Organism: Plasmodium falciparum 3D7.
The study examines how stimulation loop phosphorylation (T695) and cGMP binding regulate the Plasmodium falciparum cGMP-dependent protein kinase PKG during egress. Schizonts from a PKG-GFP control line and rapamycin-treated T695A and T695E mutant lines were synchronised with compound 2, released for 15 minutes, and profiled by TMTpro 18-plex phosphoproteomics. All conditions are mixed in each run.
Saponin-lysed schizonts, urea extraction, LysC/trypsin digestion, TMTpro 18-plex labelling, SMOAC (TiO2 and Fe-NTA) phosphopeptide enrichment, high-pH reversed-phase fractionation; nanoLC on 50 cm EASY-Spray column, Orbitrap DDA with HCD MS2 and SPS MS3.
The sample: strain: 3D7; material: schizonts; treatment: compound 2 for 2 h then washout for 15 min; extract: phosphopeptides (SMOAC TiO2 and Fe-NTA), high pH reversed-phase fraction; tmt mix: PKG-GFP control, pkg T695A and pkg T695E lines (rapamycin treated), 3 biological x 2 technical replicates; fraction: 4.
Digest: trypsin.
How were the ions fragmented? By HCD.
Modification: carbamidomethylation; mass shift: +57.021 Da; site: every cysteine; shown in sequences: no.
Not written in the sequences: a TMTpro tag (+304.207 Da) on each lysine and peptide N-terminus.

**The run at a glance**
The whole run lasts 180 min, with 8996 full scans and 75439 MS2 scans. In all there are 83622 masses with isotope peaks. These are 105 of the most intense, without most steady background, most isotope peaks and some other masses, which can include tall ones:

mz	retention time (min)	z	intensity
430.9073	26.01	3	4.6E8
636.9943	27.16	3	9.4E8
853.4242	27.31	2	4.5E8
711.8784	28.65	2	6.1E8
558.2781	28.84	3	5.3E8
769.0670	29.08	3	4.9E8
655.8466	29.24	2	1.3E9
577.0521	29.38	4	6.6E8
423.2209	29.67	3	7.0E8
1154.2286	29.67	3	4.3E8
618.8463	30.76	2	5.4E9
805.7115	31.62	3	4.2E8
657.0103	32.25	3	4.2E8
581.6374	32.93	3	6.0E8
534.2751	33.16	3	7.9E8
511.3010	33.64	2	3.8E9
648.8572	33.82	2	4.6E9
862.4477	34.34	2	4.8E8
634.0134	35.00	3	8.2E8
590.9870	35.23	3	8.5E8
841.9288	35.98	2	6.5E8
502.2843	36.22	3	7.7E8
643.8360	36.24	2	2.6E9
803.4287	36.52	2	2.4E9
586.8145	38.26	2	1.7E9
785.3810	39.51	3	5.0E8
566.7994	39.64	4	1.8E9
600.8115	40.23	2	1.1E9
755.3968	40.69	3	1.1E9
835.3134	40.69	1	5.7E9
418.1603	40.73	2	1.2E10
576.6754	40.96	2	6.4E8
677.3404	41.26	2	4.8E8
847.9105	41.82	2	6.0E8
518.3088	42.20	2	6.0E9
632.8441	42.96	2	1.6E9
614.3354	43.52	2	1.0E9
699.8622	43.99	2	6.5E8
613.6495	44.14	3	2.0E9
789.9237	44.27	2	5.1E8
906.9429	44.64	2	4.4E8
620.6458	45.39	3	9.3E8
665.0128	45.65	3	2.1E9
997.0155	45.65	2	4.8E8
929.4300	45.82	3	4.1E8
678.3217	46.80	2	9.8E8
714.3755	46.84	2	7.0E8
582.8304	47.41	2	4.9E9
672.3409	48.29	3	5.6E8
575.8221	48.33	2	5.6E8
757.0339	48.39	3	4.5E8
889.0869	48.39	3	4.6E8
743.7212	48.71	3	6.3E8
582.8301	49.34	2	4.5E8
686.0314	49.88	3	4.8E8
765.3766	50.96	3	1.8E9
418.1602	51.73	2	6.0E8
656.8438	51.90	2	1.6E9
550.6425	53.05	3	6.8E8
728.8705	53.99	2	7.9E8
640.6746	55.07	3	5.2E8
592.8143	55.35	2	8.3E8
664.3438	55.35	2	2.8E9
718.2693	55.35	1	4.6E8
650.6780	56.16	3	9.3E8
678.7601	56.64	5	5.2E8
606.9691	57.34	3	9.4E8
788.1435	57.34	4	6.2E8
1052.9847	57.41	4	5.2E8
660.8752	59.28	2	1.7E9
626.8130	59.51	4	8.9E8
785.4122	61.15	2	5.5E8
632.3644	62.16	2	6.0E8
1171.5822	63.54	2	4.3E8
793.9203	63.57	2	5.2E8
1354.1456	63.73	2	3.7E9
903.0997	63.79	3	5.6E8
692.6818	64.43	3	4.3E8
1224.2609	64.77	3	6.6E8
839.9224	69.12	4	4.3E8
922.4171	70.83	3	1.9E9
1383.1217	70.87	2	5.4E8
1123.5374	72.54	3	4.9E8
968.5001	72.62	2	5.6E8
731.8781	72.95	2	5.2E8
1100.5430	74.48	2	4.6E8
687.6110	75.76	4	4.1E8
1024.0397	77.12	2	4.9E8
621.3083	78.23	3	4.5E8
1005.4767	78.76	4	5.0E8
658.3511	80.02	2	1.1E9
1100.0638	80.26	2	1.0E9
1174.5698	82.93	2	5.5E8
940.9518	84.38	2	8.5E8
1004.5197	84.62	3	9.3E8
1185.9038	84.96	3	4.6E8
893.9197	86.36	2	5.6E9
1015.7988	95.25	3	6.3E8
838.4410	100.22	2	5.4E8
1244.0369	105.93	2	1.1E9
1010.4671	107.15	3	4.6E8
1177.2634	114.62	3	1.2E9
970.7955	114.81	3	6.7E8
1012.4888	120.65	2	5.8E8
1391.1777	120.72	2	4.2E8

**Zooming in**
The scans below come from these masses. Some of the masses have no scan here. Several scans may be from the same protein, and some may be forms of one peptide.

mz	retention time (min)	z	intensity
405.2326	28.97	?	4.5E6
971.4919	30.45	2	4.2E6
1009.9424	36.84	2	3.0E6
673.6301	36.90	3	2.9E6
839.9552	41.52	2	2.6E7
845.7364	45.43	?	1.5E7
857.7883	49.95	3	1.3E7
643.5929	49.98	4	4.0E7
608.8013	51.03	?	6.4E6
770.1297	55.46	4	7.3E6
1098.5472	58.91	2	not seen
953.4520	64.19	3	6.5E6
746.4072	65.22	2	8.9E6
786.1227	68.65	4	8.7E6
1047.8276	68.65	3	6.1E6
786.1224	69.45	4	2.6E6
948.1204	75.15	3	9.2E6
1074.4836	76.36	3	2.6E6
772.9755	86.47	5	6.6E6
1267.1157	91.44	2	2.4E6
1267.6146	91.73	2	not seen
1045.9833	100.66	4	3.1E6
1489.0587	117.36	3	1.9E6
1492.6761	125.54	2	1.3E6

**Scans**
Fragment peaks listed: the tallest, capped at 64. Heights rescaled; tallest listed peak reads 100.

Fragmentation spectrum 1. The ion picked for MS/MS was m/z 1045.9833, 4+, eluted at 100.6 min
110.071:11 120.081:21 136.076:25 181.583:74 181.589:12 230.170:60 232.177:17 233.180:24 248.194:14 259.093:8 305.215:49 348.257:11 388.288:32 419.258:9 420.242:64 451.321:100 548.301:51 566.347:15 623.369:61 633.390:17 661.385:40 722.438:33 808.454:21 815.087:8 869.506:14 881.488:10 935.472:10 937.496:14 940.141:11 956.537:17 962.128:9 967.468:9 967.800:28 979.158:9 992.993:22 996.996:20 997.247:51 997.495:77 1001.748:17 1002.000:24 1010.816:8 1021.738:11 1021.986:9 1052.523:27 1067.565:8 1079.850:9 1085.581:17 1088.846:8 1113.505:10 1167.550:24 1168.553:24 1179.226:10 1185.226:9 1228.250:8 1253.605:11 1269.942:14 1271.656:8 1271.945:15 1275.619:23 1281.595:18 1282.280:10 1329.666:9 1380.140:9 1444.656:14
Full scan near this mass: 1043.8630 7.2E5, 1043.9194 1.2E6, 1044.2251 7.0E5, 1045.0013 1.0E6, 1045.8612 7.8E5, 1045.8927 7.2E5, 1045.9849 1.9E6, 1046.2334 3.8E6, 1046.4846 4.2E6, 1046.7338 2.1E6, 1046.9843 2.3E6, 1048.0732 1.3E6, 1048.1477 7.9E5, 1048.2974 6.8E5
Suggested sequence: DQIFEDDNYVS(+79.97)EREES(+79.97)KQDESFVGDK
ID confidence: 0.90
From: Uncharacterized protein (PF3D7_1237900, Q8I544)
Annotation: 451.321: y1+ | 566.347: y2+ | 623.369: y3+ | 722.438: y4+ | 869.506: y5+ | 956.537: y6+ | 1085.581: y7+ | 420.242: b1+ | 548.301: b2+ | 661.385: b3+ | 808.454: b4+ | 937.496: b5+ | 1052.523: b6+ | 1167.550: b7+ | 1281.595: b8+ | 1444.656: b9+ | 1067.565: y7-H2O+ | 633.390: a3+ | 1253.605: a8+ | 259.093: internal EE | 120.081: immonium F | 136.076: immonium Y | 305.215: cleaved tag | 1168.553: b7+ 13C

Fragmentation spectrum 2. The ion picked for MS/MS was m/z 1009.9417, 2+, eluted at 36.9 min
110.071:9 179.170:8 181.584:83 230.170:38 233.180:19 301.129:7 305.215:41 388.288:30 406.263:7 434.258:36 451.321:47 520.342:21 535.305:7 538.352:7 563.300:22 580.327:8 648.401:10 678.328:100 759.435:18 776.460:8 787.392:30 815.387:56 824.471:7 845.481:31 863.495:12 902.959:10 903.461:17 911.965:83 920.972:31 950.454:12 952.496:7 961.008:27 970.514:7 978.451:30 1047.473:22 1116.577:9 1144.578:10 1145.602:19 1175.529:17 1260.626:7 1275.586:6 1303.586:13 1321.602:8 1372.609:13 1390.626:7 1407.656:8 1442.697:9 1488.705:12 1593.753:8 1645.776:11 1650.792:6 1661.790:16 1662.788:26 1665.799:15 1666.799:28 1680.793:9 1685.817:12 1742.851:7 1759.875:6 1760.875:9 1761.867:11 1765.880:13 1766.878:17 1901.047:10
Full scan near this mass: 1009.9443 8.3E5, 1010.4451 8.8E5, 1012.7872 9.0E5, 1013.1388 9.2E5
Suggested sequence: EEDHYS(+79.97)QQS(+79.97)K
ID confidence: 0.99
From: Uncharacterized protein (PF3D7_1237900, Q8I544)
Annotation: 451.321: y1+ | 434.258: b1+ | 563.300: b2+ | 678.328: b3+ | 815.387: b4+ | 978.451: b5+ | 520.342: y2-H3PO4+ | 648.401: y3-H3PO4+ | 776.460: y4-H3PO4+ | 1047.473: b6-H3PO4+ | 1175.529: b7-H3PO4+ | 1303.586: b8-H3PO4+ | 406.263: a1+ | 535.305: a2+ | 787.392: a4+ | 950.454: a5+ | 110.071: immonium H | 305.215: cleaved tag

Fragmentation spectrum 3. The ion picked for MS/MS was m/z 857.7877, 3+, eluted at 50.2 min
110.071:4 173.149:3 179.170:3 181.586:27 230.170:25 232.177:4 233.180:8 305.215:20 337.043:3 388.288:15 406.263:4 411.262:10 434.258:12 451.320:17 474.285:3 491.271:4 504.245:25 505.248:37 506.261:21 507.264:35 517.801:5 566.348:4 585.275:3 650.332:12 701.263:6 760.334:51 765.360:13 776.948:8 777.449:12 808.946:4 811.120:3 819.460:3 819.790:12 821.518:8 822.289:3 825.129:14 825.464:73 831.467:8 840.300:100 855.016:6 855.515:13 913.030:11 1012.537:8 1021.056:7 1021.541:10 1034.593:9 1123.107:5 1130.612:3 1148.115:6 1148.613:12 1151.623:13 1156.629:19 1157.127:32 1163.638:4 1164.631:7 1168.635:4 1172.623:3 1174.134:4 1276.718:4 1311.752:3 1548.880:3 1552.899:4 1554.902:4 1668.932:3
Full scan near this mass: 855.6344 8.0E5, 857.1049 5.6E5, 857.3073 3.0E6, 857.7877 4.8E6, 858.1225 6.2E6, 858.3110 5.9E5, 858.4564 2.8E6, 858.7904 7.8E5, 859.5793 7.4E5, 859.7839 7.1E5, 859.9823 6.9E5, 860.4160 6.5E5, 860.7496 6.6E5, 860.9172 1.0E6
Suggested sequence: ETDDKIESGS(+79.97)VRDK
ID confidence: 0.95
From: Uncharacterized protein (PF3D7_1237900, Q8I544)
Annotation: 451.320: y1+ | 566.348: y2+ | 821.518: y4+ | 411.262: y4++ | 434.258: b1+ | 650.332: b3+ | 765.360: b4+ | 474.285: y6-H3PO4++ | 1034.593: y7-H3PO4+ | 517.801: y7-H3PO4++ | 1163.638: y8-H3PO4+ | 1276.718: y9-H3PO4+ | 855.016: y10-H3PO4++ | 406.263: a1+ | 825.129: prec-H3PO4+++ | 305.215: cleaved tag

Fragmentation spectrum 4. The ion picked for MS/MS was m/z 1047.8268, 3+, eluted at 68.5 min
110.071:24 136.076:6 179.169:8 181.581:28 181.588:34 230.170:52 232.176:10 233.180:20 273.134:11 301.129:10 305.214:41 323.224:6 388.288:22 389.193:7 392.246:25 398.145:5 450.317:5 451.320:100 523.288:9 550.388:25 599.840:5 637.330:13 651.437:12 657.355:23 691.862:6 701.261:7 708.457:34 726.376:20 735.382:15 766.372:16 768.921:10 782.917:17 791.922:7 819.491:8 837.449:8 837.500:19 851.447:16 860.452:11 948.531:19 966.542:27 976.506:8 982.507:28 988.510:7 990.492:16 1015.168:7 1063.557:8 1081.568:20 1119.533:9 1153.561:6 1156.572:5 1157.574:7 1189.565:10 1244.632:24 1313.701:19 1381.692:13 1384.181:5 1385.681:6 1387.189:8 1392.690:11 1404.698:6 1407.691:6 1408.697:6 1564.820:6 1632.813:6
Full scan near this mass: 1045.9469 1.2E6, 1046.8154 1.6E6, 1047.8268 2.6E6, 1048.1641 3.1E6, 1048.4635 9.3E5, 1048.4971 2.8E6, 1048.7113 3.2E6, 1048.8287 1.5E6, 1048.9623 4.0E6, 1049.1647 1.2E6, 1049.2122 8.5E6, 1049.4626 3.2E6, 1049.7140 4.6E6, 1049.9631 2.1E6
Suggested sequence: SMNEKDS(+79.97)SIHY(+79.97)DEEGTVK
ID confidence: 0.70
Not ruled out: SMNEKDSS(+79.97)IHY(+79.97)DEEGTVK, probability 0.15; SMNEKDS(+79.97)S(+79.97)IHYDEEGTVK, probability 0.15
These differ only in where the modification sits.
From: Uncharacterized protein (PF3D7_1237900, Q8I544)
Annotation, taking the likeliest candidate: 451.320: y1+ | 550.388: y2+ | 651.437: y3+ | 708.457: y4+ | 837.500: y5+ | 966.542: y6+ | 1081.568: y7+ | 392.246: b1+ | 523.288: b2+ | 637.330: b3+ | 766.372: b4+ | 599.840: b5++ | 1313.701: b6+ | 657.355: b6++ | 819.491: y5-H2O+ | 948.531: y6-H2O+ | 1063.557: y7-H2O+ | 691.862: b7-H3PO4++ | 735.382: b8-H3PO4++ | 791.922: b9-H3PO4++ | 860.452: b10-H3PO4++ | 1015.168: prec-H3PO4+++ | 110.071: immonium H | 136.076: immonium Y | 305.214: cleaved tag

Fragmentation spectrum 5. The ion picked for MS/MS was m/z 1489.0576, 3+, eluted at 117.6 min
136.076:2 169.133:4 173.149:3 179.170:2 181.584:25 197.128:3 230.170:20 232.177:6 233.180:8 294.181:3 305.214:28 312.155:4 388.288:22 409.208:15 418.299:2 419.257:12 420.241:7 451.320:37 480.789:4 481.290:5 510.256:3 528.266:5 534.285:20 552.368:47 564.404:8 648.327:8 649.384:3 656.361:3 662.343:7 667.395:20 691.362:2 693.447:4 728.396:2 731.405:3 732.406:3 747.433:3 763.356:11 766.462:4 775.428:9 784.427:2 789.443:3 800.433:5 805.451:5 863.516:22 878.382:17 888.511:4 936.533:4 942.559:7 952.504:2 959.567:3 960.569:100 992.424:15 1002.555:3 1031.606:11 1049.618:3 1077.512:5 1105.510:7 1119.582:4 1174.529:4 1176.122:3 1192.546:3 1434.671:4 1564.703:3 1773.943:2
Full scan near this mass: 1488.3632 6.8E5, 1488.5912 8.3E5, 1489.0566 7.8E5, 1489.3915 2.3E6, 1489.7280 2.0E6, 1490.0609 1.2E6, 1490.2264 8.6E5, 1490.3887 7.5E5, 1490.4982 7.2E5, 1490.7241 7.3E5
Suggested sequence: NDNDDNISLEELQKIDSDENDES(+79.97)LAPPVDTK
ID confidence: 0.55
Not ruled out: NDNDDNISLEELQKIDS(+79.97)DENDESLAPPVDTK, probability 0.40
These differ only in where the modification sits.
From: Uncharacterized protein (PF3D7_0416200, Q8I1S5)
Annotation, taking the likeliest candidate: 451.320: y1+ | 552.368: y2+ | 667.395: y3+ | 766.462: y4+ | 863.516: y5+ | 960.569: y6+ | 480.789: y6++ | 1031.606: y7+ | 419.257: b1+ | 534.285: b2+ | 648.327: b3+ | 763.356: b4+ | 878.382: b5+ | 992.424: b6+ | 1105.510: b7+ | 1192.546: b8+ | 1434.671: b10+ | 649.384: y3-H2O+ | 942.559: y6-H2O+ | 1174.529: b8-H2O+ | 1077.512: a7+ | 169.133: internal PV-CO | 197.128: internal PV | 294.181: internal PPV | 312.155: internal PVD | 409.208: internal PPVD | 510.256: internal PPVDT | 305.214: cleaved tag

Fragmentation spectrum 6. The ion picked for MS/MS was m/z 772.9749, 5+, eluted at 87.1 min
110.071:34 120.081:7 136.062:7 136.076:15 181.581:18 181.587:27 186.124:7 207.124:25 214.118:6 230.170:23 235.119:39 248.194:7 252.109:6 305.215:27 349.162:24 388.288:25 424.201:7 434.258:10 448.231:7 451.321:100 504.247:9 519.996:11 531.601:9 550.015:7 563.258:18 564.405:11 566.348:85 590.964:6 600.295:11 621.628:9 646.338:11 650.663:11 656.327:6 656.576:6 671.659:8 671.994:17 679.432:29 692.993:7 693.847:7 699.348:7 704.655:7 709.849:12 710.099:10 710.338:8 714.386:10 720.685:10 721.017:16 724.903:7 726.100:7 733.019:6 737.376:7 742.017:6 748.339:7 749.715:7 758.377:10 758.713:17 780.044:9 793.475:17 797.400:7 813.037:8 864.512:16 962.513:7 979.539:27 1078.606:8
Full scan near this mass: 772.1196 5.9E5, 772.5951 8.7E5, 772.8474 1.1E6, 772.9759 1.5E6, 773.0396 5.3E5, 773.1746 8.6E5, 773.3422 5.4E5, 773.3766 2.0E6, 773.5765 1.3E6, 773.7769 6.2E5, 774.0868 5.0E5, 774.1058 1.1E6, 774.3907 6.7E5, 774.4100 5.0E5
Suggested sequence: EM(+15.99)EHM(+15.99)DKDS(+79.97)HVDFIPHNVDANLDK
ID confidence: 0.90
From: Uncharacterized protein (PF3D7_1237900, Q8I544)
Annotation: 451.321: y1+ | 566.348: y2+ | 679.432: y3+ | 793.475: y4+ | 864.512: y5+ | 979.539: y6+ | 1078.606: y7+ | 434.258: b1+ | 710.338: b3+ | 424.201: b4++ | 962.513: y6-NH3+ | 646.338: b3-CH4SO+ | 349.162: internal PHN | 448.231: internal PHNV | 563.258: internal PHNVD | 110.071: immonium H | 120.081: immonium F | 305.215: cleaved tag

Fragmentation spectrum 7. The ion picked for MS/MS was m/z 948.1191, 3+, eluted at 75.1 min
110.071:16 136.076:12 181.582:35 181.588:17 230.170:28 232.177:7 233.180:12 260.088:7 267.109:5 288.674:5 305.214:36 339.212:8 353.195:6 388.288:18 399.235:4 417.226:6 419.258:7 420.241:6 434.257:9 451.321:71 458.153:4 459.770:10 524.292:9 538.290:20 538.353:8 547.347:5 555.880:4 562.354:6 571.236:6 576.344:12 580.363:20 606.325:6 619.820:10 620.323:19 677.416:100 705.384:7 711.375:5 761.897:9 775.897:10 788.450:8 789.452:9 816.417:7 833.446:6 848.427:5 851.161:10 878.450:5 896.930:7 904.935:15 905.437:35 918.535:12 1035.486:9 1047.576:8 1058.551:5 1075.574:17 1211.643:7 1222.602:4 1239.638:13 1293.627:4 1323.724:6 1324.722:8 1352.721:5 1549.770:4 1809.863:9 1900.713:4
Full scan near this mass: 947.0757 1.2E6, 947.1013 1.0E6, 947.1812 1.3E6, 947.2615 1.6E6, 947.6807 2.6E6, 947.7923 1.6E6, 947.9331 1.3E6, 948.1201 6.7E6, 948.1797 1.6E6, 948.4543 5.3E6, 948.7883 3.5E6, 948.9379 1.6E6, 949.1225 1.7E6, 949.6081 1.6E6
Suggested sequence: RDEQIEYIS(+79.97)ESGDMQPEK
ID confidence: 0.50
Not ruled out: RDEQIEYISES(+79.97)GDMQPEK, probability 0.45
These differ only in where the modification sits.
From: Uncharacterized protein (PF3D7_1237900, Q8I544)
Annotation, taking the likeliest candidate: 451.321: y1+ | 580.363: y2+ | 677.416: y3+ | 339.212: y3++ | 576.344: b2+ | 288.674: b2++ | 705.384: b3+ | 353.195: b3++ | 833.446: b4+ | 417.226: b4++ | 1075.574: b6+ | 538.290: b6++ | 619.820: b7++ | 562.354: y2-H2O+ | 788.450: y4-NH3+ | 816.417: b4-NH3+ | 1058.551: b6-NH3+ | 904.935: b13-H3PO4++ | 1047.576: a6+ | 260.088: internal SGD | 136.076: immonium Y | 305.214: cleaved tag

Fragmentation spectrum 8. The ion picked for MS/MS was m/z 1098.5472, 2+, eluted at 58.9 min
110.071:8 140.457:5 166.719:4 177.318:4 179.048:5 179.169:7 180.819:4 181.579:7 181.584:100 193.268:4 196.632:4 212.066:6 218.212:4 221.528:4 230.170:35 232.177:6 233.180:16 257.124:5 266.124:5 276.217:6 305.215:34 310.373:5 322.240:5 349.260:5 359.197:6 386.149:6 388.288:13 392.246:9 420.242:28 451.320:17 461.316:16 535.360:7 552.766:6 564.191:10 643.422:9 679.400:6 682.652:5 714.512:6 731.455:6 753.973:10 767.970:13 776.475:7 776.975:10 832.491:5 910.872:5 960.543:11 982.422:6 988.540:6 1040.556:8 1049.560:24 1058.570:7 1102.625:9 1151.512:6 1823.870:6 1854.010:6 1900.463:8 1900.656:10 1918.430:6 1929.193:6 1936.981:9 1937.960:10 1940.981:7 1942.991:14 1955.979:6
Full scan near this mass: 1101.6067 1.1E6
Suggested sequence: unassigned

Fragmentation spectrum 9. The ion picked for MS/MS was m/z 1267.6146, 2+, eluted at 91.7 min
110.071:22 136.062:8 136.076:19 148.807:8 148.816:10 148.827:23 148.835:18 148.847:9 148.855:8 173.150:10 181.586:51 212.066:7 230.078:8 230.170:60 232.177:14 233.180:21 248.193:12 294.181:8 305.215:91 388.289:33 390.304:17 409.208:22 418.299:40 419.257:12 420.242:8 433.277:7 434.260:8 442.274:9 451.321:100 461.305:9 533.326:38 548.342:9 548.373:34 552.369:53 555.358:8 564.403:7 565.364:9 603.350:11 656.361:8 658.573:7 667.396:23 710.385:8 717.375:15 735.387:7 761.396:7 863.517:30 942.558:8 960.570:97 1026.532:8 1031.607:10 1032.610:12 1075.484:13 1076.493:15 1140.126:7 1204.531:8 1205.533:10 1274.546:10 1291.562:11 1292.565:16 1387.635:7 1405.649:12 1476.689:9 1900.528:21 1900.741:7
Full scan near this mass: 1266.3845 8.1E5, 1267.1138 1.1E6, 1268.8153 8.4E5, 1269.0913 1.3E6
Suggested sequence: IDS(+79.97)DENDESLAPPVDTK isolated at M+1
ID confidence: 0.90
Not ruled out: IDSDENDES(+79.97)LAPPVDTK isolated at M+1, probability 0.05
These differ only in where the modification sits.
From: Uncharacterized protein (PF3D7_0416200, Q8I1S5)
Annotation, taking the likeliest candidate: 451.321: y1+ | 552.369: y2+ | 667.396: y3+ | 863.517: y5+ | 960.570: y6+ | 1031.607: y7+ | 418.299: b1+ | 533.326: b2+ | 942.558: y6-H2O+ | 717.375: b4-H3PO4+ | 1075.484: b7-H3PO4+ | 1204.531: b8-H3PO4+ | 1291.562: b9-H3PO4+ | 390.304: a1+ | 294.181: internal PPV | 409.208: internal PPVD | 305.215: cleaved tag | 1032.610: y7+ 13C | 1076.493: b7-H3PO4+ 13C | 1205.533: b8-H3PO4+ 13C | 1292.565: b9-H3PO4+ 13C

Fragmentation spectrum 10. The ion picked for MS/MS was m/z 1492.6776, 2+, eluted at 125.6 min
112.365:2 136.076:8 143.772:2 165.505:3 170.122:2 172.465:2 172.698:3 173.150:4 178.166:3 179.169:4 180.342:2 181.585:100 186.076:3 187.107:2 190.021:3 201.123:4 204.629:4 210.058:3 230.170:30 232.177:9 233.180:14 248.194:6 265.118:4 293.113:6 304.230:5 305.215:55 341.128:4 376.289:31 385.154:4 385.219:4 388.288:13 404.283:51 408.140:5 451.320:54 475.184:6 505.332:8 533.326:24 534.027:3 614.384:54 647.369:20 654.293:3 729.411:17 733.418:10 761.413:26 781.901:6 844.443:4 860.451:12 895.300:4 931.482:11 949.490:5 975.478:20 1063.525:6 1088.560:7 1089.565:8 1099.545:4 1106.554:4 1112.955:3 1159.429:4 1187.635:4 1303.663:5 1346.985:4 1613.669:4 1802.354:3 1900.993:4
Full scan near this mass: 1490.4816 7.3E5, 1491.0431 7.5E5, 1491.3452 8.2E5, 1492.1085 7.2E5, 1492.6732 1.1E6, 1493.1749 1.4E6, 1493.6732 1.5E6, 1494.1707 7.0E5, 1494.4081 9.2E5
Suggested sequence: VENNTSMT(+79.97)EYEDVIDMDYK
ID confidence: 0.70
Not ruled out: VENNTSMTEY(+79.97)EDVIDMDYK, probability 0.20; VENNTS(+79.97)MTEYEDVIDMDYK, probability 0.05
These differ only in where the modification sits.
From: Uncharacterized protein (PF3D7_1237900, Q8I544)
Annotation, taking the likeliest candidate: 451.320: y1+ | 614.384: y2+ | 729.411: y3+ | 860.451: y4+ | 975.478: y5+ | 1088.560: y6+ | 1187.635: y7+ | 404.283: b1+ | 533.326: b2+ | 647.369: b3+ | 761.413: b4+ | 949.490: b6+ | 844.443: b5-H2O+ | 931.482: b6-H2O+ | 376.289: a1+ | 505.332: a2+ | 733.418: a4+ | 265.118: internal EY-CO | 293.113: internal EY | 408.140: internal YED | 475.184: internal IDMD | 136.076: immonium Y | 305.215: cleaved tag | 1089.565: y6+ 13C

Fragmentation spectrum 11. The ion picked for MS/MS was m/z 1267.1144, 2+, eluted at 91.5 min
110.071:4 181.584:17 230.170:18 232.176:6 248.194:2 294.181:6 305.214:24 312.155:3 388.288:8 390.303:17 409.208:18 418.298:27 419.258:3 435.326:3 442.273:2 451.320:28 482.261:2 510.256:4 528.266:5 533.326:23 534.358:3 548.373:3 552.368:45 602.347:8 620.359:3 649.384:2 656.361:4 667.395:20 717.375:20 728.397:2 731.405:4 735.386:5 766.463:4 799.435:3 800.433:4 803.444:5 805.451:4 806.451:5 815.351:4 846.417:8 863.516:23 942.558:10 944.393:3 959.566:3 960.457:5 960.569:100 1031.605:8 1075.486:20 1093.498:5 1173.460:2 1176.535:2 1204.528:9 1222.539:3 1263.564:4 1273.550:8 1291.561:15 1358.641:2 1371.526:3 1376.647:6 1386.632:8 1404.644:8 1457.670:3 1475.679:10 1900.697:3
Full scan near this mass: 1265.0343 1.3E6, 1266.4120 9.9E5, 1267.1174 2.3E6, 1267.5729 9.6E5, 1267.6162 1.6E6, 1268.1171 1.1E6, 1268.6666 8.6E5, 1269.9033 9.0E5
Suggested sequence: IDS(+79.97)DENDESLAPPVDTK
ID confidence: 0.99
From: Uncharacterized protein (PF3D7_0416200, Q8I1S5)
Annotation: 451.320: y1+ | 552.368: y2+ | 667.395: y3+ | 766.463: y4+ | 863.516: y5+ | 960.569: y6+ | 1031.605: y7+ | 418.298: b1+ | 533.326: b2+ | 815.351: b4+ | 944.393: b5+ | 1173.460: b7+ | 534.358: y2-H2O+ | 649.384: y3-H2O+ | 942.558: y6-H2O+ | 602.347: b3-H3PO4+ | 717.375: b4-H3PO4+ | 846.417: b5-H3PO4+ | 960.457: b6-H3PO4+ | 1075.486: b7-H3PO4+ | 1204.528: b8-H3PO4+ | 1291.561: b9-H3PO4+ | 1371.526: b9-H2O+ | 1404.644: b10-H3PO4+ | 1475.679: b11-H3PO4+ | 390.303: a1+ | 294.181: internal PPV | 312.155: internal PVD | 409.208: internal PPVD | 510.256: internal PPVDT | 305.214: cleaved tag

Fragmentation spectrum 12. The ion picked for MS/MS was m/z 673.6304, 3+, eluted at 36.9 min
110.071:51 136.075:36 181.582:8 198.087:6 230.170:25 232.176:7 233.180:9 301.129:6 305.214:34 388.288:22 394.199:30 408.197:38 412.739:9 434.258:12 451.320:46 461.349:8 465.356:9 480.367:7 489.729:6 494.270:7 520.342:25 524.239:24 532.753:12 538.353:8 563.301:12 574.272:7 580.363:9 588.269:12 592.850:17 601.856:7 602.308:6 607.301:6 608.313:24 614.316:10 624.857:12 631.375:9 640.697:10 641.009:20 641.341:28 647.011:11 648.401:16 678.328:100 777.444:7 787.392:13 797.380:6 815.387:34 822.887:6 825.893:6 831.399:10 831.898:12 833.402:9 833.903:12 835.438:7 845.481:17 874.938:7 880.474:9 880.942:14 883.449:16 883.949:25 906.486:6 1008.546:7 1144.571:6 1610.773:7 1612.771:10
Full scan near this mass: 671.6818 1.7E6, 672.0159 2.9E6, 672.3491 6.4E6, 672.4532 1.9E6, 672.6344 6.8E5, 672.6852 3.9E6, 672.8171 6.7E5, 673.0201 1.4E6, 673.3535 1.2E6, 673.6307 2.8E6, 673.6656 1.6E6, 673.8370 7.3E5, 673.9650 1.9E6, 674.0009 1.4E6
Same neutral mass as scan 2, at another charge and at about the same time. The peaks in common include that scan's b1+, b2+, b3+, b4+ and y1+.
Suggested sequence: EEDHYS(+79.97)QQS(+79.97)K
ID confidence: 0.99
From: Uncharacterized protein (PF3D7_1237900, Q8I544)
Annotation: 451.320: y1+ | 434.258: b1+ | 563.301: b2+ | 678.328: b3+ | 815.387: b4+ | 408.197: b4++ | 489.729: b5++ | 520.342: y2-H3PO4+ | 648.401: y3-H3PO4+ | 797.380: b4-H2O+ | 524.239: b6-H3PO4++ | 588.269: b7-H3PO4++ | 787.392: a4+ | 301.129: internal HY | 110.071: immonium H | 136.075: immonium Y | 305.214: cleaved tag

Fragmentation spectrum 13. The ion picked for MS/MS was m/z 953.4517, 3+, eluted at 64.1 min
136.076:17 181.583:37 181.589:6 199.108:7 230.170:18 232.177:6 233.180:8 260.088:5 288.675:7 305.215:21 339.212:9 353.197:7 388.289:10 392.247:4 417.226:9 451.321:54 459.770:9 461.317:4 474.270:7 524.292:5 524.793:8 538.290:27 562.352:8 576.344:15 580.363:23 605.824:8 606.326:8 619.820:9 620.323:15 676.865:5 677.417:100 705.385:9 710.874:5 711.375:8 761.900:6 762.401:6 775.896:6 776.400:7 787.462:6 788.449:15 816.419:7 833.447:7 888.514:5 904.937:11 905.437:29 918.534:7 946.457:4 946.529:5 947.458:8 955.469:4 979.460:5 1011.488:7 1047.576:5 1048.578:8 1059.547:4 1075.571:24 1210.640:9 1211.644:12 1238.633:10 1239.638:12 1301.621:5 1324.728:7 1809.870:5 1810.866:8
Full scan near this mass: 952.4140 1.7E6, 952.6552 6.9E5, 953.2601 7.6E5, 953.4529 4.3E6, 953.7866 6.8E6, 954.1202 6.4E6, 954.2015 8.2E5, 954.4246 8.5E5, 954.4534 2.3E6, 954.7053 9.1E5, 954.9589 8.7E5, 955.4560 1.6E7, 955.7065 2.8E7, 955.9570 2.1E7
Suggested sequence: RDEQIEYIS(+79.97)ESGDM(+15.99)QPEK
ID confidence: 0.90
Not ruled out: RDEQIEYISES(+79.97)GDM(+15.99)QPEK, probability 0.05
These differ only in where the modification sits.
From: Uncharacterized protein (PF3D7_1237900, Q8I544)
Annotation, taking the likeliest candidate: 451.321: y1+ | 580.363: y2+ | 677.417: y3+ | 339.212: y3++ | 461.317: b1+ | 576.344: b2+ | 288.675: b2++ | 705.385: b3+ | 353.197: b3++ | 833.447: b4+ | 417.226: b4++ | 946.529: b5+ | 1075.571: b6+ | 538.290: b6++ | 1238.633: b7+ | 619.820: b7++ | 562.352: y2-H2O+ | 787.462: y4-H2O+ | 788.449: y4-NH3+ | 888.514: y5-CH4SO+ | 816.419: b4-NH3+ | 710.874: b9-H3PO4++ | 904.937: b13-H3PO4++ | 918.534: a5+ | 1047.576: a6+ | 1210.640: a7+ | 947.458: prec-H2O+++ | 260.088: internal SGD | 136.076: immonium Y | 305.215: cleaved tag | 711.375: b9-H3PO4++ 13C | 1211.644: a7+ 13C | 1239.638: b7+ 13C

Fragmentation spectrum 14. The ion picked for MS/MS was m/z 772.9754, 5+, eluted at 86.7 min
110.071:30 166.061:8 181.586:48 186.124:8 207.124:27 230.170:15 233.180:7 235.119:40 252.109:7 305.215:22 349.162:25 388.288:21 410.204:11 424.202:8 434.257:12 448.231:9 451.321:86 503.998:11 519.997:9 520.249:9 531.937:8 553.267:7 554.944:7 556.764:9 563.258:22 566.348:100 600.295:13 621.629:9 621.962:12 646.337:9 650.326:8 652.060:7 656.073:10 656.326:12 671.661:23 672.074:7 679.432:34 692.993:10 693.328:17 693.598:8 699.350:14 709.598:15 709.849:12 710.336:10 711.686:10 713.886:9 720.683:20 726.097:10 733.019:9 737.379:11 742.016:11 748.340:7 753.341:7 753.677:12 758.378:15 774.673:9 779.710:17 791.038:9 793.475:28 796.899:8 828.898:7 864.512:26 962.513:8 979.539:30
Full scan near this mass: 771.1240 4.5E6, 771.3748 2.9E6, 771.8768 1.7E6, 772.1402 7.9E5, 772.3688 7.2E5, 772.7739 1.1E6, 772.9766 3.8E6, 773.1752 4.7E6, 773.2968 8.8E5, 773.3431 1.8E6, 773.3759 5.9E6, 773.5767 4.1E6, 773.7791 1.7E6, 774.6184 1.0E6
The same precursor as scan 6 and at about the same time. The peaks in common include scan 6's b3+, b4++, y1+, y2+, y3+, y4+, y5+ and y6+.
Suggested sequence: EM(+15.99)EHM(+15.99)DKDS(+79.97)HVDFIPHNVDANLDK
ID confidence: 0.99
From: Uncharacterized protein (PF3D7_1237900, Q8I544)
Annotation: 451.321: y1+ | 566.348: y2+ | 679.432: y3+ | 793.475: y4+ | 864.512: y5+ | 979.539: y6+ | 713.886: y10++ | 434.257: b1+ | 710.336: b3+ | 424.202: b4++ | 828.898: b8++ | 774.673: b13+++ | 962.513: y6-NH3+ | 646.337: b3-CH4SO+ | 349.162: internal PHN | 448.231: internal PHNV | 563.258: internal PHNVD | 110.071: immonium H | 305.215: cleaved tag

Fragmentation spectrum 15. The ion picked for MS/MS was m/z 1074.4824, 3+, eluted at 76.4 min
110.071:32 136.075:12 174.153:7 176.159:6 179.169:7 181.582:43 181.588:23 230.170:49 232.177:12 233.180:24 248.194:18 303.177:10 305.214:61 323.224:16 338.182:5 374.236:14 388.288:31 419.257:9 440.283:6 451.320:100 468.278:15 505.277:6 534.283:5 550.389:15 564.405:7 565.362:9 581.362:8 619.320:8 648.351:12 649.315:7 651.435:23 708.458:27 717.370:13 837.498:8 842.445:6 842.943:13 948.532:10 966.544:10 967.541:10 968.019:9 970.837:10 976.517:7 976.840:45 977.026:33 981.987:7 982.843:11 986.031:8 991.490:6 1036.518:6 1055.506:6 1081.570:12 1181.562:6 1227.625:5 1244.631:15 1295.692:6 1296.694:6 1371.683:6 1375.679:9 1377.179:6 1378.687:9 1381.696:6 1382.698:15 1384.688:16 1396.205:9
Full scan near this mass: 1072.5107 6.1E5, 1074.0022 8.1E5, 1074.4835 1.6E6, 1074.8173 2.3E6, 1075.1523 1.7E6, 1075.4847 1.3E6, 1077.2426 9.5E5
Suggested sequence: S(+79.97)MNEKDS(+79.97)S(+79.97)IHYDEEGTVK
ID confidence: 0.98
From: Uncharacterized protein (PF3D7_1237900, Q8I544)
Annotation: 451.320: y1+ | 550.389: y2+ | 651.435: y3+ | 708.458: y4+ | 837.498: y5+ | 419.257: y5++ | 966.544: y6+ | 1081.570: y7+ | 1244.631: y8+ | 1381.696: y9+ | 948.532: y6-H2O+ | 505.277: b2-H3PO4+ | 619.320: b3-H3PO4+ | 1295.692: b6-H3PO4+ | 648.351: b6-H3PO4++ | 110.071: immonium H | 136.075: immonium Y | 305.214: cleaved tag | 967.541: y6+ 13C | 1296.694: b6-H3PO4+ 13C

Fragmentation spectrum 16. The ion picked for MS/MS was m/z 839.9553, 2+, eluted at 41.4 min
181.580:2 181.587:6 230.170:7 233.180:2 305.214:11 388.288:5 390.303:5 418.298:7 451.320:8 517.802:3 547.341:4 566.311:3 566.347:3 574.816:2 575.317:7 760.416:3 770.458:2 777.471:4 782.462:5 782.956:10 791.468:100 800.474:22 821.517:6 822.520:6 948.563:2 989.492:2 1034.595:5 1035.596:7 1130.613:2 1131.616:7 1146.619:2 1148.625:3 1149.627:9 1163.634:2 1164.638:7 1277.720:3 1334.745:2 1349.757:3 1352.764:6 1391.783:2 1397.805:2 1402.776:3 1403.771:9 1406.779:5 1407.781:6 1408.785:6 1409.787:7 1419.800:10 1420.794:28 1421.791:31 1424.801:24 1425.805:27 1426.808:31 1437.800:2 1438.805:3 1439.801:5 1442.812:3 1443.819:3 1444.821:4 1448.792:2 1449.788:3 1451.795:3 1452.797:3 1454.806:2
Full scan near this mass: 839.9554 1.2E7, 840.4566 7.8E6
Compared with scan 3, the neutral mass is about 892.45 Da lighter. Recurring here: scan 3's y1+, y2+ and y4+.
Suggested sequence: IESGS(+79.97)VRDK
ID confidence: 0.50
Not ruled out: IES(+79.97)GSVRDK, probability 0.35
These differ only in where the modification sits.
From: Uncharacterized protein (PF3D7_1237900, Q8I544)
Annotation, taking the likeliest candidate: 451.320: y1+ | 566.347: y2+ | 821.517: y4+ | 418.298: b1+ | 547.341: b2+ | 1034.595: y7-H3PO4+ | 517.802: y7-H3PO4++ | 1163.634: y8-H3PO4+ | 760.416: b5-H3PO4+ | 1130.613: b8-H3PO4+ | 390.303: a1+ | 305.214: cleaved tag

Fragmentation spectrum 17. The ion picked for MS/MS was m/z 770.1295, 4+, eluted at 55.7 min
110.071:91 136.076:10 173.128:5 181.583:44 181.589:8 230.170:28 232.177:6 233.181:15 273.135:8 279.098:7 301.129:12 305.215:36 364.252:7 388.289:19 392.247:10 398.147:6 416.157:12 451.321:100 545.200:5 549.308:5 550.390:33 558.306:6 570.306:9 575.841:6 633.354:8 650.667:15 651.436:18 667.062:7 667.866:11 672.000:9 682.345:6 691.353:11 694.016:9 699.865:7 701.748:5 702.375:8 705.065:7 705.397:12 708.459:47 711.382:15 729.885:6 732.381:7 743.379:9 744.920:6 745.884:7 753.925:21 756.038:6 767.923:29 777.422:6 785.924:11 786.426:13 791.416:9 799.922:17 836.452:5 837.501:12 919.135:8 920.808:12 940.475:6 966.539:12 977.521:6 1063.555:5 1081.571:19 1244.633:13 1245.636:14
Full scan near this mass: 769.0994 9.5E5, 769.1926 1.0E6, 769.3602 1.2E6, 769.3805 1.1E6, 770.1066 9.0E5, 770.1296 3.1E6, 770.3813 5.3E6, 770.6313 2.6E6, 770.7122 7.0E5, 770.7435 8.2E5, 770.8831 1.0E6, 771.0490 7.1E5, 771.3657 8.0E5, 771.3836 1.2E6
Compared with scan 15, this peptide measures about 143.94 Da lighter. The peaks in common include that scan's y1+, y2+, y3+, y4+, y5+, y6+, y7+ and y8+.
Suggested sequence: SM(+15.99)NEKDS(+79.97)SIHYDEEGTVK
ID confidence: 0.80
Not ruled out: S(+79.97)M(+15.99)NEKDSSIHYDEEGTVK, probability 0.10
These differ only in where the modification sits.
From: Uncharacterized protein (PF3D7_1237900, Q8I544)
Annotation, taking the likeliest candidate: 451.321: y1+ | 550.390: y2+ | 651.436: y3+ | 708.459: y4+ | 837.501: y5+ | 966.539: y6+ | 1081.571: y7+ | 1244.633: y8+ | 691.353: y9++ | 791.416: y11++ | 392.247: b1+ | 1063.555: y7-H2O+ | 682.345: y9-H2O++ | 699.865: b7-H3PO4++ | 743.379: b8-H3PO4++ | 799.922: b9-H3PO4++ | 364.252: a1+ | 273.135: internal HY-CO | 279.098: internal YD | 301.129: internal HY | 416.157: internal HYD | 545.200: internal HYDE | 110.071: immonium H | 136.076: immonium Y | 305.215: cleaved tag | 1245.636: y8+ 13C

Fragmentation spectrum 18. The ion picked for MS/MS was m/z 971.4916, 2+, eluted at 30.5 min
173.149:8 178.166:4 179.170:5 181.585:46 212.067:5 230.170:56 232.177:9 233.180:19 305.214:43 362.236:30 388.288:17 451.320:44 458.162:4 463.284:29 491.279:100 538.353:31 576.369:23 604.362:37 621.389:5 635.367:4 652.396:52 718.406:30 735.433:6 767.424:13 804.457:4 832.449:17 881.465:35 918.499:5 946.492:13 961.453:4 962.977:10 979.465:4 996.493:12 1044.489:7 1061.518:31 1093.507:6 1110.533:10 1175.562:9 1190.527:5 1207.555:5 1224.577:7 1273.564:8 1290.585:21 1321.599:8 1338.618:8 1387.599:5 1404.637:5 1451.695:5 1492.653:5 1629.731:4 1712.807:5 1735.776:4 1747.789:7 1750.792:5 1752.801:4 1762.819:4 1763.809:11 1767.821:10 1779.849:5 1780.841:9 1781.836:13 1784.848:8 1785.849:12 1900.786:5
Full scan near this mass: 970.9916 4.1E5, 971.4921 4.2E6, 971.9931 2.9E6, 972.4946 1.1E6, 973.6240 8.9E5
Suggested sequence: GEINNNDNDNSK
ID confidence: 0.99
From: Uncharacterized protein (PF3D7_1237900, Q8I544)
Annotation: 451.320: y1+ | 538.353: y2+ | 652.396: y3+ | 767.424: y4+ | 881.465: y5+ | 996.493: y6+ | 1110.533: y7+ | 1224.577: y8+ | 1338.618: y9+ | 1451.695: y10+ | 362.236: b1+ | 491.279: b2+ | 604.362: b3+ | 718.406: b4+ | 832.449: b5+ | 946.492: b6+ | 1061.518: b7+ | 1175.562: b8+ | 1290.585: b9+ | 1404.637: b10+ | 635.367: y3-NH3+ | 979.465: y6-NH3+ | 1093.507: y7-NH3+ | 1207.555: y8-NH3+ | 1321.599: y9-NH3+ | 1044.489: b7-NH3+ | 1273.564: b9-NH3+ | 1387.599: b10-NH3+ | 463.284: a2+ | 576.369: a3+ | 804.457: a5+ | 918.499: a6+ | 962.977: prec-NH3++ | 458.162: internal NNND | 305.214: cleaved tag

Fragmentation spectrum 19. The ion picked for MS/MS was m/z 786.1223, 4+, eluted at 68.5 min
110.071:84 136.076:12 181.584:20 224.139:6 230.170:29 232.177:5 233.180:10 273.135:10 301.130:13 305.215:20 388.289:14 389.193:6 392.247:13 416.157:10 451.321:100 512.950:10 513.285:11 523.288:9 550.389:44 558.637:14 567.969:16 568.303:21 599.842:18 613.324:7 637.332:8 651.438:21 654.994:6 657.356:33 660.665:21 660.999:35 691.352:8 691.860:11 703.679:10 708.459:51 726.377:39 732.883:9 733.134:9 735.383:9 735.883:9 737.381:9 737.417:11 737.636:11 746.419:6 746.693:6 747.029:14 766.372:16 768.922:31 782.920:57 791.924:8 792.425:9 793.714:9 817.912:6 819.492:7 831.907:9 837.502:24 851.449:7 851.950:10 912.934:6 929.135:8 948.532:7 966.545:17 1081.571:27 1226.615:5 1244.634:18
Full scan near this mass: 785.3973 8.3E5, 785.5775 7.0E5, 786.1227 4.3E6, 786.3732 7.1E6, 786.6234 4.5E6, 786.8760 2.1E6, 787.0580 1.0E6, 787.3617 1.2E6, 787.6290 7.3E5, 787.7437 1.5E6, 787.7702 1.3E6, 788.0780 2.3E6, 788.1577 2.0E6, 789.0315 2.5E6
Compared with scan 15, this peptide measures about 79.97 Da lighter. The peaks in common include that scan's y1+, y2+, y3+, y4+, y5+, y6+, y7+ and y8+.
Suggested sequence: SMNEKDS(+79.97)S(+79.97)IHYDEEGTVK
ID confidence: 0.90
From: Uncharacterized protein (PF3D7_1237900, Q8I544)
Annotation: 451.321: y1+ | 550.389: y2+ | 651.438: y3+ | 708.459: y4+ | 837.502: y5+ | 966.545: y6+ | 1081.571: y7+ | 1244.634: y8+ | 691.352: y9++ | 392.247: b1+ | 523.288: b2+ | 637.332: b3+ | 766.372: b4+ | 599.842: b5++ | 657.356: b6++ | 819.492: y5-H2O+ | 948.532: y6-H2O+ | 1226.615: y8-H2O+ | 831.907: b9-H3PO4++ | 273.135: internal HY-CO | 301.130: internal HY | 416.157: internal HYD | 110.071: immonium H | 136.076: immonium Y | 305.215: cleaved tag | 691.860: y9++ 13C

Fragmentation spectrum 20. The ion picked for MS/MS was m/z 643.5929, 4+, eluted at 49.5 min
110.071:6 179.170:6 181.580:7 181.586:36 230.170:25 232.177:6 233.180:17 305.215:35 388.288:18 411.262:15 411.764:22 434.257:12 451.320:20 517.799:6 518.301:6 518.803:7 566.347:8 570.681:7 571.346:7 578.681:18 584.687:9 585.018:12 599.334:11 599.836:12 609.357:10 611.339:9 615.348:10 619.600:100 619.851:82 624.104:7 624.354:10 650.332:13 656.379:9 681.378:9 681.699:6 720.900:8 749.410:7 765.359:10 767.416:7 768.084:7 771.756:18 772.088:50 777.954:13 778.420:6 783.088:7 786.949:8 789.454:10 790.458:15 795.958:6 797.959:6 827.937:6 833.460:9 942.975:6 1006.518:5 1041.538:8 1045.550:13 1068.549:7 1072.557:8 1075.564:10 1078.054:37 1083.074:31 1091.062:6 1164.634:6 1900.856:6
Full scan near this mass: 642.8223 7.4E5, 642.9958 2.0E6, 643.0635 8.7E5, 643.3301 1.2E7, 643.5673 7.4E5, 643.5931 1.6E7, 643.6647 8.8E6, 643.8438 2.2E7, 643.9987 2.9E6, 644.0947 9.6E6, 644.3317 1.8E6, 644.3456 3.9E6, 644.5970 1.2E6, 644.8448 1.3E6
Same neutral mass as scan 3, in a different charge state. The peaks in common include that scan's b1+, b3+, b4+, y1+, y2+ and y4++.
Suggested sequence: ETDDKIESGS(+79.97)VRDK
ID confidence: 0.50
Not ruled out: ETDDKIES(+79.97)GSVRDK, probability 0.40
These differ only in where the modification sits.
From: Uncharacterized protein (PF3D7_1237900, Q8I544)
Annotation, taking the likeliest candidate: 451.320: y1+ | 566.347: y2+ | 411.262: y4++ | 434.257: b1+ | 650.332: b3+ | 765.359: b4+ | 599.334: b5++ | 517.799: y7-H3PO4++ | 305.215: cleaved tag | 518.301: y7-H3PO4++ 13C | 518.803: y7-H3PO4++ 13C2 | 599.836: b5++ 13C

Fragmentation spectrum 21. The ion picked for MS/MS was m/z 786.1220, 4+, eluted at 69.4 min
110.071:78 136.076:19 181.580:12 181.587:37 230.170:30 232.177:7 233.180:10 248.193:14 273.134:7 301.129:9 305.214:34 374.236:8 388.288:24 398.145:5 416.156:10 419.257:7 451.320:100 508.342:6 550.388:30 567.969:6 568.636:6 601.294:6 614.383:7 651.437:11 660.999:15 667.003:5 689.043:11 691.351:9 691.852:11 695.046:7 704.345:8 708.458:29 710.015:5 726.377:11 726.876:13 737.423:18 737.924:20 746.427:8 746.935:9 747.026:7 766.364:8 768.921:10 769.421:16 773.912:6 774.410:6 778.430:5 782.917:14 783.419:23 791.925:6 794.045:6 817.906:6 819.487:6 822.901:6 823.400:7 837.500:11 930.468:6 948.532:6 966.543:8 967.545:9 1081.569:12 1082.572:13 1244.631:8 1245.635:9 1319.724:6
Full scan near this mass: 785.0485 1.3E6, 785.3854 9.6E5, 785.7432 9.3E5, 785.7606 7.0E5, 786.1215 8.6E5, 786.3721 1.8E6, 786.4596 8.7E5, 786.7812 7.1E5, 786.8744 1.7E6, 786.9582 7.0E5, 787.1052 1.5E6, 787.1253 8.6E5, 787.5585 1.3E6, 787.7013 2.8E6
Suggested sequence: SMNEKDS(+79.97)S(+79.97)IHYDEEGTVK
ID confidence: 0.40
Not ruled out: S(+79.97)MNEKDS(+79.97)SIHYDEEGTVK, probability 0.30; S(+79.97)MNEKDSS(+79.97)IHYDEEGTVK, probability 0.20
These differ only in where the modification sits.
From: Uncharacterized protein (PF3D7_1237900, Q8I544)
Annotation, taking the likeliest candidate: 451.320: y1+ | 550.388: y2+ | 651.437: y3+ | 708.458: y4+ | 837.500: y5+ | 419.257: y5++ | 966.543: y6+ | 1081.569: y7+ | 1244.631: y8+ | 691.351: y9++ | 819.487: y5-H2O+ | 948.532: y6-H2O+ | 416.156: internal HYD | 110.071: immonium H | 136.076: immonium Y | 305.214: cleaved tag | 691.852: y9++ 13C | 967.545: y6+ 13C | 1082.572: y7+ 13C | 1245.635: y8+ 13C

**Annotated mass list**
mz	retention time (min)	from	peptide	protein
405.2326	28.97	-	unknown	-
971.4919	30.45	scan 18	GEINNNDNDNSK	Uncharacterized protein (Q8I544)
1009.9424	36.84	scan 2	EEDHYS(+79.97)QQS(+79.97)K	Uncharacterized protein (Q8I544)
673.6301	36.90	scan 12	EEDHYS(+79.97)QQS(+79.97)K	Uncharacterized protein (Q8I544)
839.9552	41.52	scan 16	IESGS(+79.97)VRDK (site uncertain)	Uncharacterized protein (Q8I544)
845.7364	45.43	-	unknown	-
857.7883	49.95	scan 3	ETDDKIESGS(+79.97)VRDK	Uncharacterized protein (Q8I544)
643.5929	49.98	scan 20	ETDDKIESGS(+79.97)VRDK (site uncertain)	Uncharacterized protein (Q8I544)
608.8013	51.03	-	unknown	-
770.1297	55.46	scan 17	SM(+15.99)NEKDS(+79.97)SIHYDEEGTVK (site uncertain)	Uncharacterized protein (Q8I544)
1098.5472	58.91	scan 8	unknown	-
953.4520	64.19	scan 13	RDEQIEYIS(+79.97)ESGDM(+15.99)QPEK (site uncertain)	Uncharacterized protein (Q8I544)
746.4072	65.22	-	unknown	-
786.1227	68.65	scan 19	SMNEKDS(+79.97)S(+79.97)IHYDEEGTVK	Uncharacterized protein (Q8I544)
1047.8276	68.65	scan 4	SMNEKDS(+79.97)SIHY(+79.97)DEEGTVK (site uncertain)	Uncharacterized protein (Q8I544)
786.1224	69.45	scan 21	SMNEKDS(+79.97)S(+79.97)IHYDEEGTVK (site uncertain)	Uncharacterized protein (Q8I544)
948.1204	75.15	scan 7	RDEQIEYIS(+79.97)ESGDMQPEK (site uncertain)	Uncharacterized protein (Q8I544)
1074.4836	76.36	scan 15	S(+79.97)MNEKDS(+79.97)S(+79.97)IHYDEEGTVK	Uncharacterized protein (Q8I544)
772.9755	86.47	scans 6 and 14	EM(+15.99)EHM(+15.99)DKDS(+79.97)HVDFIPHNVDANLDK	Uncharacterized protein (Q8I544)
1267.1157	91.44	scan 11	IDS(+79.97)DENDESLAPPVDTK	Uncharacterized protein (Q8I1S5)
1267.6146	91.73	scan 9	IDS(+79.97)DENDESLAPPVDTK isolated at M+1 (site uncertain)	Uncharacterized protein (Q8I1S5)
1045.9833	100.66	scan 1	DQIFEDDNYVS(+79.97)EREES(+79.97)KQDESFVGDK	Uncharacterized protein (Q8I544)
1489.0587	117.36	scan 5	NDNDDNISLEELQKIDSDENDES(+79.97)LAPPVDTK (site uncertain)	Uncharacterized protein (Q8I1S5)
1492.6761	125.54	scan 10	VENNTSMT(+79.97)EYEDVIDMDYK (site uncertain)	Uncharacterized protein (Q8I544)

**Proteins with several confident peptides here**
- Scans 1, 2, 3, 4, 6, 7, 10, 12, 13, 14, 15, 16, 17, 18, 19, 20 and 21: 9 peptides of Uncharacterized protein (PF3D7_1237900, Q8I544). These scans cover residues 308-359, 592-617, 796-813, 858-876, 896-907 and 1139-1152 of its 1188 residues.
- Scans 5, 9 and 11: 2 peptides of Uncharacterized protein (PF3D7_0416200, Q8I1S5). These scans cover residues 166-196 of its 207 residues.